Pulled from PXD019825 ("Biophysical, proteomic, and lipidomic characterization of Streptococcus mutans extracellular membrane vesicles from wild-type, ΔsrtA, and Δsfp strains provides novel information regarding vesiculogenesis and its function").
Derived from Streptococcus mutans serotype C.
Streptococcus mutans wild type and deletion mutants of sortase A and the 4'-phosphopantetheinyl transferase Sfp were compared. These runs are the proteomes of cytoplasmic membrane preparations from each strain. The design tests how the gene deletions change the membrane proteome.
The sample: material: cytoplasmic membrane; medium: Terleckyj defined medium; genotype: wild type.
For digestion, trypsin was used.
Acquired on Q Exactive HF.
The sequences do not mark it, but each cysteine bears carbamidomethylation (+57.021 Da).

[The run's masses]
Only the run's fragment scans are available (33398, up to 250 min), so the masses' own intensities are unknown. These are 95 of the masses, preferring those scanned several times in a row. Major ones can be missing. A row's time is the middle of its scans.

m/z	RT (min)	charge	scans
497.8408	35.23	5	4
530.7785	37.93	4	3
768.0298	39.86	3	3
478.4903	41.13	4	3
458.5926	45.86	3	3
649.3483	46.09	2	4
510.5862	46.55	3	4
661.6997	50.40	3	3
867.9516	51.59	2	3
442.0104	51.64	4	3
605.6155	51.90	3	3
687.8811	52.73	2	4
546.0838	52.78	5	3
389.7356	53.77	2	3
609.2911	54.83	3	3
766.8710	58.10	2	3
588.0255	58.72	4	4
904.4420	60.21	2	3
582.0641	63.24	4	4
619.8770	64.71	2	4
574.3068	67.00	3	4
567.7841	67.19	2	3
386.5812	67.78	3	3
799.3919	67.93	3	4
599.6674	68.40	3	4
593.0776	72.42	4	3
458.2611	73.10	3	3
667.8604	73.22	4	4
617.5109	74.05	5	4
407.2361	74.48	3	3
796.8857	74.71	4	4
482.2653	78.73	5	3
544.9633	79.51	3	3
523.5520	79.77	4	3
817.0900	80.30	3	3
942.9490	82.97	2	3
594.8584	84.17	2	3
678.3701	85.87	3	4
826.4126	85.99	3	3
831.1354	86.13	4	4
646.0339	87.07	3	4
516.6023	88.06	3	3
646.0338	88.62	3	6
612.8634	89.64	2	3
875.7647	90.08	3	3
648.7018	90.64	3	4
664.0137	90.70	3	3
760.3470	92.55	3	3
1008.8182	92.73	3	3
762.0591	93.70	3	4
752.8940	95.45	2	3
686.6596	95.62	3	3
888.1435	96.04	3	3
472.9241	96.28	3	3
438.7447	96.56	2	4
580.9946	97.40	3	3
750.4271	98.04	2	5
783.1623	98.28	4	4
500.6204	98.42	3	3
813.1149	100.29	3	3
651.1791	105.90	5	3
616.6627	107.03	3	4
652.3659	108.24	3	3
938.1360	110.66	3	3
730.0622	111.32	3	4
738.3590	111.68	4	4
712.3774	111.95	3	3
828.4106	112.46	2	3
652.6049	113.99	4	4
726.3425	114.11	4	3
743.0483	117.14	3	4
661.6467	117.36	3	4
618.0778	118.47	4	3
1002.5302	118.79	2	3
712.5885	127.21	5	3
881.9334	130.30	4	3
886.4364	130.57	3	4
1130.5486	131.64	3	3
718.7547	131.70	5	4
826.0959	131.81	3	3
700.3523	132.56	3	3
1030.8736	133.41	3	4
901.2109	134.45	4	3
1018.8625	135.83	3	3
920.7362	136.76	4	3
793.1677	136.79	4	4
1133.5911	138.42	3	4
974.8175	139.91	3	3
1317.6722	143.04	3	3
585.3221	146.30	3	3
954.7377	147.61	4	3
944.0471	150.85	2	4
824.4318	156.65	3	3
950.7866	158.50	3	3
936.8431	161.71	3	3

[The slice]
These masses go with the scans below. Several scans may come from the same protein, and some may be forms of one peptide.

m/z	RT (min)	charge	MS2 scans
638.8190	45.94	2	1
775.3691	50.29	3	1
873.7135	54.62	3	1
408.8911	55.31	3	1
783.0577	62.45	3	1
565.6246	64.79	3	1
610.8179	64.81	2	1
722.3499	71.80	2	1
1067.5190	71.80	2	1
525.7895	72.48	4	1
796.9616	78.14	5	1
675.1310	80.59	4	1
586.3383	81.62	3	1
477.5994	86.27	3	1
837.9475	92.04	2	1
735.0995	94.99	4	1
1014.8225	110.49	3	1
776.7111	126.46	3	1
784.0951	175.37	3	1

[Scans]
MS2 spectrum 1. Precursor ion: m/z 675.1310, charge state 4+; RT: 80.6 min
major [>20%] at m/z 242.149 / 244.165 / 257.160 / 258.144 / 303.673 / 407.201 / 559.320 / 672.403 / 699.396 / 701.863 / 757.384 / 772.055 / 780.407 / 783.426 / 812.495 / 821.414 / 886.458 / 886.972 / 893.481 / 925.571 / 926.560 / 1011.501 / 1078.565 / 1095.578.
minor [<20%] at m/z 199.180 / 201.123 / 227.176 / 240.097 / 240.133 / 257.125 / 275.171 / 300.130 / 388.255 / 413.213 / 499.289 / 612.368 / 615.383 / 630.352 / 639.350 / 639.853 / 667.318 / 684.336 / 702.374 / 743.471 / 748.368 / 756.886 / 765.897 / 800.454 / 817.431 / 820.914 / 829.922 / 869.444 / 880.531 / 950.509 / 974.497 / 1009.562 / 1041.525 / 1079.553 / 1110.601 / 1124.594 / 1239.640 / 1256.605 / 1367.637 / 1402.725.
Interpretation: LKQEISLLLQQYETEHKNLLQK at M+1
ID confidence: 0.99
Protein: DUF4391 domain-containing protein (IGS65_002690, A0AAX1K4G0)
Identified fragments:
y2-H2O 257.160
y2-NH3 258.144
y2 275.171
y3 388.255
b4 499.289
b5 612.368
y5 615.383
b6 699.396
y11++ 701.863
y6 743.471
y12-H2O++ 756.886
y12-NH3++ 757.384
y12++ 765.897
b7 812.495
y13-H2O++ 820.914
y13-NH3++ 821.414
y13++ 829.922
y7 880.531
y14++ 886.458
b8 925.571
y8 1009.562
y9 1110.601
y10 1239.640
y11 1402.725

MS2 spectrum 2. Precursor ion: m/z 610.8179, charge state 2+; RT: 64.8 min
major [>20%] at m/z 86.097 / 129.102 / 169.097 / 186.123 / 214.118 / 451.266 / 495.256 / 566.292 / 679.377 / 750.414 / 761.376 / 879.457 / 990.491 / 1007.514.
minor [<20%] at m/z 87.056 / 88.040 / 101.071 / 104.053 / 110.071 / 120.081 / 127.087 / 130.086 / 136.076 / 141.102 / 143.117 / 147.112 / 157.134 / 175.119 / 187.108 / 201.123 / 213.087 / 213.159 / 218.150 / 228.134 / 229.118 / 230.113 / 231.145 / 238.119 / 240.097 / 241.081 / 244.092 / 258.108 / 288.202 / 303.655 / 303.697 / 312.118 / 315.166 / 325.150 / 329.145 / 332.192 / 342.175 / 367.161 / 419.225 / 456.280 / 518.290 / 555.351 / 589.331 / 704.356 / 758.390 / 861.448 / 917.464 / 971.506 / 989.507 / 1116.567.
Interpretation: NVQEAIDYLR
ID confidence: 0.99
Protein: PDZ domain-containing protein (IGS65_005330, A0AAX1K0X9)
Identified fragments:
imm(L/I) 86.097
a1 87.056
imm(D) 88.040
imm(Q) 101.071
imm(Y) 136.076
y1 175.119
a2 186.123
int. ID-CO 201.123
b2 214.118
int. VQ 228.134
int. ID 229.118
int. QE-CO 230.113
int. QE-H2O 240.097
int. QE 258.108
y2 288.202
b3-NH3 325.150
int. QEA 329.145
b3 342.175
y3 451.266
y8-H2O++ 495.256
y4 566.292
y5 679.377
y6 750.414
y7-H2O 861.448
y7 879.457
y8-H2O 989.507
y8-NH3 990.491
y8 1007.514

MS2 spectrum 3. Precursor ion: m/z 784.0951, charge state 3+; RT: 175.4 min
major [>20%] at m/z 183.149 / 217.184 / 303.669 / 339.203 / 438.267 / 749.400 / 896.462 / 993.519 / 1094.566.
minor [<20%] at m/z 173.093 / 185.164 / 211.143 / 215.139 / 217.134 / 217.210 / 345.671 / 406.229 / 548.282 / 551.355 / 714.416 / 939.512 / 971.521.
Interpretation: ATPIQVLYAWLTPFTEITSAK
ID confidence: 0.90
Protein: PDZ domain-containing protein (IGS65_005330, A0AAX1K0X9)
Identified fragments:
b2 173.093
int. PI-CO 183.149
int. PI 211.143
int. LT 215.139
int. PIQ 339.203
y4 406.229
int. PIQV 438.267
int. PIQVL 551.355
int. PIQVLY 714.416
y7 749.400
y8 896.462
b9-H2O 939.512
y9 993.519
y10 1094.566

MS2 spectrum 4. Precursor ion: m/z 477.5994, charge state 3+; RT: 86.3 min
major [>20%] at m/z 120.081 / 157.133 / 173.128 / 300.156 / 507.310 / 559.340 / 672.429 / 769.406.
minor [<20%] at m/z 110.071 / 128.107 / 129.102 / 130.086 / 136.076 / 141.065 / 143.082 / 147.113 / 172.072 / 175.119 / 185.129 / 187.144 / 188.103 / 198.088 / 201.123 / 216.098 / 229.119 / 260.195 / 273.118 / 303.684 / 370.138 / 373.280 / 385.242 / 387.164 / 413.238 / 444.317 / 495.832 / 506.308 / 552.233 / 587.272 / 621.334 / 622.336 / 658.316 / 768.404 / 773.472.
Interpretation: SLNTGNATLDALLK
ID confidence: 0.99
Protein: Mid-cell-anchored protein Z (mapZ, Q8DVK9)
Identified fragments:
y1-H2O 129.102
y1-NH3 130.086
y1 147.113
int. AL-CO 157.133
int. GN 172.072
a2 173.128
int. AL 185.129
y3++ 187.144
int. NT-CO 188.103
int. NT-H2O 198.088
b2 201.123
int. NT 216.098
int. LD 229.119
y2 260.195
int. NTG 273.118
int. LDA 300.156
y3 373.280
int. NTGN 387.164
int. LDAL 413.238
y4 444.317
y5 559.340
b6 587.272
b7 658.316
y6 672.429
y7 773.472

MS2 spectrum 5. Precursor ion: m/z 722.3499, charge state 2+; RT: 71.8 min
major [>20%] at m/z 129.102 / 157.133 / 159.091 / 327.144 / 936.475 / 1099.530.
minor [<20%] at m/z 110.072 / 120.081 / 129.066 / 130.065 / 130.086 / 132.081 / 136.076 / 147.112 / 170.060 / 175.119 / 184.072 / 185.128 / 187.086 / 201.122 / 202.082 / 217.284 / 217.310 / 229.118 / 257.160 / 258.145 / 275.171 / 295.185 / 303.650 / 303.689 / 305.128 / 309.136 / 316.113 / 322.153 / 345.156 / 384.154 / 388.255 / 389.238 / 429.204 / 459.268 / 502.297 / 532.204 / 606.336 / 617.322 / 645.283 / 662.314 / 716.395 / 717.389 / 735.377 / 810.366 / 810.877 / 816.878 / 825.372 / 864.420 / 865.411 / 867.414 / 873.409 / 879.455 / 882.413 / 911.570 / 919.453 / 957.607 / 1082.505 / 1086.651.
Interpretation: GTWYGYVDNLQK
ID confidence: 0.99
Protein: DUF4391 domain-containing protein (IGS65_002690, A0AAX1K4G0)
Identified fragments:
y1-H2O 129.102
y1-NH3 130.086
imm(Y) 136.076
y1 147.112
imm(W) 159.091
y2-H2O 257.160
y2-NH3 258.145
y2 275.171
b3-H2O 327.144
b3 345.156
int. YGY 384.154
y3 388.255
y4 502.297
y5 617.322
y6 716.395
y7 879.455
y8-NH3 919.453
y8 936.475
y9-NH3 1082.505
y9 1099.530

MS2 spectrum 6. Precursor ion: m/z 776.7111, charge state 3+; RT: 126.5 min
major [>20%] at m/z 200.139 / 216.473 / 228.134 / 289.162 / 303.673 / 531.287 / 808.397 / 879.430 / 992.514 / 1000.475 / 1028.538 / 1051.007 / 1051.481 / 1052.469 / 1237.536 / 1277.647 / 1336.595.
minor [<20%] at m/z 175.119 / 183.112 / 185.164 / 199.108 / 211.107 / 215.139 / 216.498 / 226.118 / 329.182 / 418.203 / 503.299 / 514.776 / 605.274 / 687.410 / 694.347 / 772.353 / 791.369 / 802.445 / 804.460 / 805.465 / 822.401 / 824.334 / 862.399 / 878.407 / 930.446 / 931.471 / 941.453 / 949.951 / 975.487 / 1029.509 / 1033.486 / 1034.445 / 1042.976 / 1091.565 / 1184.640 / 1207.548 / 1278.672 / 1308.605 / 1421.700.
Interpretation: NLTTQQVEDWVIANYLENR + a sodium ion in place of a proton (+21.982 Da) (site open)
ID confidence: 0.90
Protein: DUF4391 domain-containing protein (IGS65_002690, A0AAX1K4G0)
Identified fragments:
y1 175.119
a2 200.139
b2-NH3 211.107
int. LT 215.139
b2 228.134
y2 289.162
b3 329.182
y3 418.203
y4 531.287
y5 694.347
y12++ 772.353
y6-NH3 791.369
y6 808.397
y7-NH3 862.399
y7 879.430
y15-NH3++ 941.453
y15++ 949.951
y8-NH3 975.487
y8 992.514
y16++ 1000.475
b9-NH3 1034.445
y17++ 1051.007
b9 1051.481
y9 1091.565
b10 1237.536
y10 1277.647
b11 1336.595

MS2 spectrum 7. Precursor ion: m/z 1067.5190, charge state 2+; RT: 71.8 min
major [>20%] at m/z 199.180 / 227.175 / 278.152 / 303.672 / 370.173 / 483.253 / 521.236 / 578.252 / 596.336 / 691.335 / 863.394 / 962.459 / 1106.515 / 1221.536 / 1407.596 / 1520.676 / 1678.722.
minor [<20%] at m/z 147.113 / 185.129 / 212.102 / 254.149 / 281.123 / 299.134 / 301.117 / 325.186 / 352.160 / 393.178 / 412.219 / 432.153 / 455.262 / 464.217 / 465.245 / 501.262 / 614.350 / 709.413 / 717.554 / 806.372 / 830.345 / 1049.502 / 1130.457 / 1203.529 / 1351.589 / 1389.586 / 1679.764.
Interpretation: IIAGTGTIGEDGSVGDIGGADMK
ID confidence: 0.99
Protein: PDZ domain-containing protein (IGS65_005330, A0AAX1K0X9)
Identified fragments:
y1 147.113
int. IA 185.129
a2 199.180
b2 227.175
y2 278.152
y3 393.178
y4 464.217
y5 521.236
y6 578.252
b7-H2O 596.336
b7 614.350
y7 691.335
b8-H2O 709.413
y8 806.372
y9 863.394
y10 962.459
y11 1049.502
y12 1106.515
y13-H2O 1203.529
y13 1221.536
y15-H2O 1389.586
y15 1407.596
y16 1520.676

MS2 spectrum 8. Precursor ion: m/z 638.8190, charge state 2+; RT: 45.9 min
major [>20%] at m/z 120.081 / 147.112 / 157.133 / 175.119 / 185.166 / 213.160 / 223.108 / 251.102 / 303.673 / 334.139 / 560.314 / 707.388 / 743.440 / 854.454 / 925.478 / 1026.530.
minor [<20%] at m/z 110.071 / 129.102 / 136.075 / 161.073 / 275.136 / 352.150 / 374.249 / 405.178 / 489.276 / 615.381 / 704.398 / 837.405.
Interpretation: SYTAFFADAKR
ID confidence: 0.99
Protein: Mid-cell-anchored protein Z (mapZ, Q8DVK9)
Identified fragments:
imm(F) 120.081
imm(Y) 136.075
y1 175.119
a2 223.108
b2 251.102
b3-H2O 334.139
b3 352.150
y3 374.249
b4-H2O 405.178
y4 489.276
y5 560.314
y6 707.388
y7 854.454
y8 925.478
y9 1026.530

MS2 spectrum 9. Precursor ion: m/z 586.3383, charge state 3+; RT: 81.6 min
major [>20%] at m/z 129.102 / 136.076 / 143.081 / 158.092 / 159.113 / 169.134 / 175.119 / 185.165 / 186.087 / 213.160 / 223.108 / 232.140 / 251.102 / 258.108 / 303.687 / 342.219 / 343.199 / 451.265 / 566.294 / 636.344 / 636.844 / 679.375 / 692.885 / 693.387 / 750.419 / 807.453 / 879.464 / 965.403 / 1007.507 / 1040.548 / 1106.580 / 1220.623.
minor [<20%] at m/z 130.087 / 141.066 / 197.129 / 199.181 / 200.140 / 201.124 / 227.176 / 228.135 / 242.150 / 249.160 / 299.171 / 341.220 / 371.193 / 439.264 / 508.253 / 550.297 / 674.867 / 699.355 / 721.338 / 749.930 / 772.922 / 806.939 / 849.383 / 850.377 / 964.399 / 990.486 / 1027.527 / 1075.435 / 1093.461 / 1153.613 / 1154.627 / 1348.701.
Compared with scan 2, this peptide measures about 536.37 Da heavier. Recurring here: that scan's y1, y3, y4, y5, y6, y7 and y8.
Interpretation: IVPVKNVQEAIDYLR
ID confidence: 0.99
Protein: PDZ domain-containing protein (IGS65_005330, A0AAX1K0X9)
Identified fragments:
imm(Y) 136.076
y1-NH3 158.092
y1 175.119
a2 185.165
b2 213.160
int. PVKN 439.264
y3 451.265
y4 566.294
y11++ 674.867
y5 679.375
y6 750.419
y13++ 772.922
y7 879.464
y8-NH3 990.486
y8 1007.507
y9 1106.580
y10 1220.623
y11 1348.701

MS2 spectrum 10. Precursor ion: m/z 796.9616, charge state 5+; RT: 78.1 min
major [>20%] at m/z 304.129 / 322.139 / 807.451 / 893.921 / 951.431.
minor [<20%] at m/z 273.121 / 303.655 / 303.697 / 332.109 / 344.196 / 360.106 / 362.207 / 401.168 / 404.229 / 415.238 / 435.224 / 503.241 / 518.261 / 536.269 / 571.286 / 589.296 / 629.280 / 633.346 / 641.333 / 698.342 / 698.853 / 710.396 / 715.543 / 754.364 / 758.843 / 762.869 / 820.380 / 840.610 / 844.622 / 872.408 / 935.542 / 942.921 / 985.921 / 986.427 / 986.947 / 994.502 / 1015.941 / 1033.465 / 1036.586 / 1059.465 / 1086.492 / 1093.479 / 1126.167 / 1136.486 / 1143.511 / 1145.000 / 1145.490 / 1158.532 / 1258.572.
Interpretation: SSFLTAPTSDLDKDDVGNSEDFDEDDETKPPFYKR
ID confidence: 0.90
Protein: Mid-cell-anchored protein Z (mapZ, Q8DVK9)
Identified fragments:
b3-H2O 304.129
b3 322.139
int. SED 332.109
int. FLT-H2O 344.196
int. FLT 362.207
int. PTSD 401.168
y6++ 404.229
b4 435.224
b5-H2O 518.261
b5 536.269
b6-H2O 589.296
int. PTSDLD 629.280
y11++ 698.342
y5 710.396
y12-NH3++ 754.364
y12++ 762.869
y6 807.451
y13++ 820.380
y14++ 893.921
y7 935.542
y15-NH3++ 942.921
y15++ 951.431
y16++ 1015.941
y8 1036.586
y17++ 1059.465
y19-NH3++ 1136.486
y19++ 1145.000

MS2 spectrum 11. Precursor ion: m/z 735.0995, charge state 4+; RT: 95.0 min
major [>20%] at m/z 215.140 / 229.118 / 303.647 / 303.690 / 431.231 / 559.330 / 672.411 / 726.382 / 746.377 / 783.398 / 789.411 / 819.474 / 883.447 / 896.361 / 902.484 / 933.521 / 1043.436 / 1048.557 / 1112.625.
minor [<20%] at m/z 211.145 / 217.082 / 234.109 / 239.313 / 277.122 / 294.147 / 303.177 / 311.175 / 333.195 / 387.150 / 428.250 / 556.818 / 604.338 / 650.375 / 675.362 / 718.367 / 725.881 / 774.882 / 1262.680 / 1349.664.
Interpretation: KFDTSSDDFESIDTSTLDNFIKQQR
ID confidence: 0.99
Protein: Mid-cell-anchored protein Z (mapZ, Q8DVK9)
Identified fragments:
int. TL 215.140
int. DT 217.082
int. ID 229.118
y2 303.177
y3 431.231
y4 559.330
y5 672.411
y11++ 675.362
y12++ 725.881
y12++ 13C 726.382
y13-NH3++ 774.882
y13++ 783.398
y6 819.474
y15++ 883.447
b8 896.361
y7 933.521
b9 1043.436
y8 1048.557
y10 1262.680

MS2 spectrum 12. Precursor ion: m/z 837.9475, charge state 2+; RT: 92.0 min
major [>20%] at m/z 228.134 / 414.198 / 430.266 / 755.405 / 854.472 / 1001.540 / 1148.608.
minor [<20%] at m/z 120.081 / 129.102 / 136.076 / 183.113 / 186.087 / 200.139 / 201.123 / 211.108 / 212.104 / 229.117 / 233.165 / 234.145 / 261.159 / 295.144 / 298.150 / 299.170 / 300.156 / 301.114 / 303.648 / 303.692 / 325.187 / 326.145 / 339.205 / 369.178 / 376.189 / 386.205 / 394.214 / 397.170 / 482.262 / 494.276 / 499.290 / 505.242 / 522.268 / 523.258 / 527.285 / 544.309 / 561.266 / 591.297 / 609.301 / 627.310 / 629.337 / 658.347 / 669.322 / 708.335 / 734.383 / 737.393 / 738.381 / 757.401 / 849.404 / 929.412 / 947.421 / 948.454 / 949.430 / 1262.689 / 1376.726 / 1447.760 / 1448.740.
Interpretation: INADIFFVPNNPVSK
ID confidence: 0.99
Protein: PDZ domain-containing protein (IGS65_005330, A0AAX1K0X9)
Identified fragments:
imm(F) 120.081
y1-H2O 129.102
int. NA 186.087
a2 200.139
int. DI-CO 201.123
b2-NH3 211.108
int. PN 212.104
b2 228.134
int. DI 229.117
int. IF-CO 233.165
y2 234.145
int. IF 261.159
int. FF 295.144
b3 299.170
int. ADI 300.156
int. NAD 301.114
int. PNN 326.145
int. DIF 376.189
a4 386.205
int. FFV 394.214
b4-NH3 397.170
b4 414.198
y4 430.266
a5 499.290
int. PNNPV 522.268
int. DIFF 523.258
b5 527.285
y5 544.309
int. PNNPVS 609.301
y6 658.347
y7-H2O 737.393
y7-NH3 738.381
y7 755.405
y8 854.472
y9 1001.540
y10 1148.608
y12 1376.726
y13 1447.760

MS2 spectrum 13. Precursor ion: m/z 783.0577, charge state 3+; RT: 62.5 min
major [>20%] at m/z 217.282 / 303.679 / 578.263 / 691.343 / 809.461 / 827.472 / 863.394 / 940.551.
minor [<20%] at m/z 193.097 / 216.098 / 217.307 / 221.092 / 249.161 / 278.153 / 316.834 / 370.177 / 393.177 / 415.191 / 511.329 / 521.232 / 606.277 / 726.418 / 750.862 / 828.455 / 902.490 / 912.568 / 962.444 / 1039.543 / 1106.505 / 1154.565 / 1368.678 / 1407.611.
Against scan 7, this peptide measures about 213.13 Da heavier. Shared peaks include scan 7's y3, y5, y6, y7, y9, y10, y12 and y15. Moved by the same mass: that scan's b7 to 827.472 (b9 here).
Interpretation: GRIIAGTGTIGEDGSVGDIGGADMK
ID confidence: 0.99
Protein: PDZ domain-containing protein (IGS65_005330, A0AAX1K0X9)
Identified fragments:
int. GTG 216.098
y2 278.153
y3 393.177
b5 511.329
y5 521.232
y6 578.263
y7 691.343
b8 726.418
b9-H2O 809.461
b9 827.472
y9 863.394
b10 940.551
y10 962.444
y12 1106.505
b15-NH3 1368.678
y15 1407.611

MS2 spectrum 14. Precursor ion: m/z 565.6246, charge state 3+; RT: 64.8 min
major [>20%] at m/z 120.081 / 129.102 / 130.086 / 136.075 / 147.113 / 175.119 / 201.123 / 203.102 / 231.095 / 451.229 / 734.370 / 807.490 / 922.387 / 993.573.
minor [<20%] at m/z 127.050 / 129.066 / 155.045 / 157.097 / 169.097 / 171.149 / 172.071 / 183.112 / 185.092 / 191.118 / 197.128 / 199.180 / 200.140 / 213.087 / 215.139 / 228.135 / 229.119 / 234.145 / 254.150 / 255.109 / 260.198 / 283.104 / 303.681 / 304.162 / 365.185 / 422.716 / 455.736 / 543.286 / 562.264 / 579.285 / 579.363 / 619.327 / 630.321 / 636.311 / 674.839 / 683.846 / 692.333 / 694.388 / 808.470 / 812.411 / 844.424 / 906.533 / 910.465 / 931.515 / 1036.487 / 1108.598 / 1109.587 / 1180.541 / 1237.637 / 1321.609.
Interpretation: AGVTEEDSVLDRYIK
ID confidence: 0.99
Protein: Mid-cell-anchored protein Z (mapZ, Q8DVK9)
Identified fragments:
b2 129.066
y1-H2O 129.102
y1-NH3 130.086
imm(Y) 136.075
y1 147.113
a3 200.140
b3 228.135
y2 260.198
y4 579.363
y10++ 619.327
y11-H2O++ 674.839
y11++ 683.846
y5 694.388
y12++ 734.370
y14++ 812.411
y7 906.533
y8 993.573
y9 1108.598
y10 1237.637

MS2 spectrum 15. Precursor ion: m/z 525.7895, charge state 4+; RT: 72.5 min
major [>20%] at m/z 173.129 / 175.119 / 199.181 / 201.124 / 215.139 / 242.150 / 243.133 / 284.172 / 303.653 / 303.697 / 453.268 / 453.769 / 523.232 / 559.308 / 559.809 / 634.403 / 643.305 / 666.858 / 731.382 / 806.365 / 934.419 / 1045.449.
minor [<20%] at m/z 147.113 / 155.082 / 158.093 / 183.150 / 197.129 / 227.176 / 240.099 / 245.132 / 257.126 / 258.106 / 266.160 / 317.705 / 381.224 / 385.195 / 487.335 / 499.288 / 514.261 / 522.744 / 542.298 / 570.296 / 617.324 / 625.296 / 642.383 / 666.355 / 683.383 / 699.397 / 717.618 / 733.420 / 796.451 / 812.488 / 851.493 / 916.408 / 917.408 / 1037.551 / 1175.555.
Interpretation: LKQEISLLLQQYETEHK
ID confidence: 0.99
Protein: DUF4391 domain-containing protein (IGS65_002690, A0AAX1K4G0)
Identified fragments:
y1 147.113
y2-H2O 266.160
y2 284.172
b4 499.288
y4 514.261
y8-H2O++ 522.744
y8-NH3++ 523.232
y5-H2O 625.296
y5 643.305
b6 699.397
y6 806.365
b7 812.488
y7-H2O 916.408
y7-NH3 917.408
y7 934.419
y8-NH3 1045.449
y9 1175.555

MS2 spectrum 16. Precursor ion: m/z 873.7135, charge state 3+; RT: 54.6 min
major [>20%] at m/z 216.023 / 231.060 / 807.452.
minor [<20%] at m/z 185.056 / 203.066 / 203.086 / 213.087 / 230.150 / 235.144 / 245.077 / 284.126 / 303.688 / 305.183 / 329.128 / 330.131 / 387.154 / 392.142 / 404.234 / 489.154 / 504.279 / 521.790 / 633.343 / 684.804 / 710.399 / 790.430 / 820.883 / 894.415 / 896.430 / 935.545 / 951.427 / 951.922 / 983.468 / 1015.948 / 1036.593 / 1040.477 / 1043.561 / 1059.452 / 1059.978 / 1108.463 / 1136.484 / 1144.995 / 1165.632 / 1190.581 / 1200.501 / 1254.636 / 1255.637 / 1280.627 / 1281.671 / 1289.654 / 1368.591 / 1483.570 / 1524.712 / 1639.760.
Interpretation: DDVGNSEDFDEDDETKPPFYKR at M+1
ID confidence: 0.99
Protein: Mid-cell-anchored protein Z (mapZ, Q8DVK9)
Identified fragments:
a2 203.066
int. TK 230.150
b2 231.060
int. ED 245.077
b3 330.131
b4 387.154
int. EDF 392.142
y6++ 404.234
int. PPFYK 633.343
y5 710.399
y6-NH3 790.430
y6 807.452
y7 935.545
y15++ 951.427
y15++ 13C 951.922
y16++ 1015.948
y8 1036.593
y17++ 1059.452
y19-NH3++ 1136.484
y19++ 1144.995
y9 1165.632
y12 1524.712
y13 1639.760

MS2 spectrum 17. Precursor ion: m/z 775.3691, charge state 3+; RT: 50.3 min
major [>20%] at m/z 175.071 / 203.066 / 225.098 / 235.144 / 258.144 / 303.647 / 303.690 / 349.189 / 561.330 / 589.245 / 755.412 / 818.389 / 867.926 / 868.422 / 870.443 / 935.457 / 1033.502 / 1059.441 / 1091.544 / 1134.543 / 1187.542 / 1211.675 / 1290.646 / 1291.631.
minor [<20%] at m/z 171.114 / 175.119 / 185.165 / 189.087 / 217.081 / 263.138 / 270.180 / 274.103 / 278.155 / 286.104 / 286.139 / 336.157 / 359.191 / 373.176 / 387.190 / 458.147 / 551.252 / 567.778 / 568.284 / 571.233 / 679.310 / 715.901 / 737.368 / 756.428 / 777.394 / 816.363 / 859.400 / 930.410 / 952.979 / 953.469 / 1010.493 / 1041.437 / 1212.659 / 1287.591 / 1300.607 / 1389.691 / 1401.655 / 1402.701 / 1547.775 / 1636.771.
Interpretation: SDTDGLVYATIKENHQSDAMK at M+1
ID confidence: 0.99
Protein: DUF4391 domain-containing protein (IGS65_002690, A0AAX1K4G0)
Identified fragments:
a2 175.071
b2 203.066
int. GLV 270.180
int. TDG 274.103
y2 278.155
b3-H2O 286.104
int. DGL 286.139
int. YAT 336.157
y3 349.189
b5-H2O 458.147
y5 551.252
b6-H2O 571.233
b6 589.245
y6 679.310
y7 816.363
y14++ 818.389
y15-NH3++ 859.400
y15++ 867.926
y15++ 13C 868.422
y8 930.410
y17++ 952.979
y18++ 1010.493
y9-H2O 1041.437
y9 1059.441
y10 1187.542
y11 1300.607
y12 1401.655

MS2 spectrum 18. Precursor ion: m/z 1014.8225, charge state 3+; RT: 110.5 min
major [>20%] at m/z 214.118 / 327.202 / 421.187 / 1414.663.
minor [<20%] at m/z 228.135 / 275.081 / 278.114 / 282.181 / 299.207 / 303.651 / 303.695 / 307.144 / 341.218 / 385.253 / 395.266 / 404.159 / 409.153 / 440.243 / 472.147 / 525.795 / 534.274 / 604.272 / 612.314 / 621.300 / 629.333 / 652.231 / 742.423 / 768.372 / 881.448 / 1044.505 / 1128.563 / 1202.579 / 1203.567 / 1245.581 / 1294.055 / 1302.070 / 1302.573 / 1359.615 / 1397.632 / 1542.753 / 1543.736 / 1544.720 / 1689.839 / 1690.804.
Interpretation: VNIINGNGYYNMFKPDGTYLFSINCK
ID confidence: 0.99
Protein: Mid-cell-anchored protein Z (mapZ, Q8DVK9)
Identified fragments:
b2 214.118
int. NI 228.135
int. NC 275.081
int. YN 278.114
a3 299.207
y2 307.144
b3 327.202
int. NII 341.218
y3-NH3 404.159
int. YNM 409.153
y3 421.187
y4 534.274
y5-NH3 604.272
y5 621.300
y6 768.372
y7 881.448
y8 1044.505
y10 1202.579
y22++ 1302.070
y22++ 13C 1302.573
y12-NH3 1397.632
y12 1414.663
y13 1542.753
y14 1689.839

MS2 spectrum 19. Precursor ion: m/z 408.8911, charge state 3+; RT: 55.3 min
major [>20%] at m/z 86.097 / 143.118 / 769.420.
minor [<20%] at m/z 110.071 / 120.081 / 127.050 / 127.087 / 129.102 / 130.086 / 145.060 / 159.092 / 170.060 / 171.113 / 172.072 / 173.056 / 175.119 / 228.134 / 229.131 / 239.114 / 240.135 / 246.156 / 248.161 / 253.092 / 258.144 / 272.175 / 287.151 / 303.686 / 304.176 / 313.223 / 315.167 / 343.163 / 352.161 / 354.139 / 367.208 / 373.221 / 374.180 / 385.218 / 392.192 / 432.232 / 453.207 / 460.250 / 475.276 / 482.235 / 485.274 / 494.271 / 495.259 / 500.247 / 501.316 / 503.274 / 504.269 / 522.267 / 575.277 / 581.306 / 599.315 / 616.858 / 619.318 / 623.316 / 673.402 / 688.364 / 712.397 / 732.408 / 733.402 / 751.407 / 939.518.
Interpretation: N[Deamidated]GIGIGLVDHTK
ID confidence: 0.95
Protein: PDZ domain-containing protein (IGS65_005330, A0AAX1K0X9)
Identified fragments:
imm(L/I) 86.097
imm(H) 110.071
y1-H2O 129.102
y1-NH3 130.086
int. GI-CO 143.118
a2 145.060
int. GI 171.113
b2 173.056
int. GIG 228.134
int. HT 239.114
y2 248.161
int. DH 253.092
a3 258.144
a4 315.167
b4 343.163
int. VDH 352.161
int. DHT 354.139
y3-H2O 367.208
y3 385.218
int. VDHT 453.207
y4-H2O 482.235
b6-H2O 495.259
y4 500.247
y5-H2O 581.306
y5 599.315
y6 712.397
y7-H2O 751.407
y7 769.420
y9 939.518

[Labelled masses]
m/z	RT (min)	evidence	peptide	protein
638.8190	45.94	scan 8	SYTAFFADAKR	mapZ
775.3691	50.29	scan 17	SDTDGLVYATIKENHQSDAMK at M+1	DUF4391 domain-containing protein (A0AAX1K4G0)
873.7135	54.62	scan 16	DDVGNSEDFDEDDETKPPFYKR at M+1	mapZ
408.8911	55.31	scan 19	N[Deamidated]GIGIGLVDHTK	PDZ domain-containing protein (A0AAX1K0X9)
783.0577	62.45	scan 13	GRIIAGTGTIGEDGSVGDIGGADMK	PDZ domain-containing protein (A0AAX1K0X9)
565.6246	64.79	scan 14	AGVTEEDSVLDRYIK	mapZ
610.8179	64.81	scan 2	NVQEAIDYLR	PDZ domain-containing protein (A0AAX1K0X9)
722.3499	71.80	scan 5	GTWYGYVDNLQK	DUF4391 domain-containing protein (A0AAX1K4G0)
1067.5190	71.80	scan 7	IIAGTGTIGEDGSVGDIGGADMK	PDZ domain-containing protein (A0AAX1K0X9)
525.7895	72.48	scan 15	LKQEISLLLQQYETEHK	DUF4391 domain-containing protein (A0AAX1K4G0)
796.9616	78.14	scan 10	SSFLTAPTSDLDKDDVGNSEDFDEDDETKPPFYKR	mapZ
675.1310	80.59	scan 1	LKQEISLLLQQYETEHKNLLQK at M+1	DUF4391 domain-containing protein (A0AAX1K4G0)
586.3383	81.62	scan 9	IVPVKNVQEAIDYLR	PDZ domain-containing protein (A0AAX1K0X9)
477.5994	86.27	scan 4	SLNTGNATLDALLK	mapZ
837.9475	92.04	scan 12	INADIFFVPNNPVSK	PDZ domain-containing protein (A0AAX1K0X9)
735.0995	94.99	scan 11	KFDTSSDDFESIDTSTLDNFIKQQR	mapZ
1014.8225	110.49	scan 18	VNIINGNGYYNMFKPDGTYLFSINCK	mapZ
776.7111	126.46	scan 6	NLTTQQVEDWVIANYLENR plus a sodium ion in place of a proton (+21.982 Da), site not determined	DUF4391 domain-containing protein (A0AAX1K4G0)
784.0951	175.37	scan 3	ATPIQVLYAWLTPFTEITSAK	PDZ domain-containing protein (A0AAX1K0X9)

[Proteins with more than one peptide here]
- Scans 1, 5, 6, 15 and 17: 5 peptides of DUF4391 domain-containing protein (IGS65_002690, A0AAX1K4G0). These scans cover residues 46-67, 144-155, 280-298 and 315-335 of its 378 residues.
- Scans 2, 3, 7, 9, 12, 13 and 19: 7 peptides of PDZ domain-containing protein (IGS65_005330, A0AAX1K0X9). These scans cover residues 68-88, 206-217, 256-280, 287-301 and 330-344 of its 346 residues.
- Scans 4, 8, 10, 11, 14, 16 and 18: 7 peptides of Mid-cell-anchored protein Z (mapZ, Q8DVK9). These scans cover residues 15-29, 39-63, 139-173, 230-240, 319-332 and 479-504 of its 521 residues.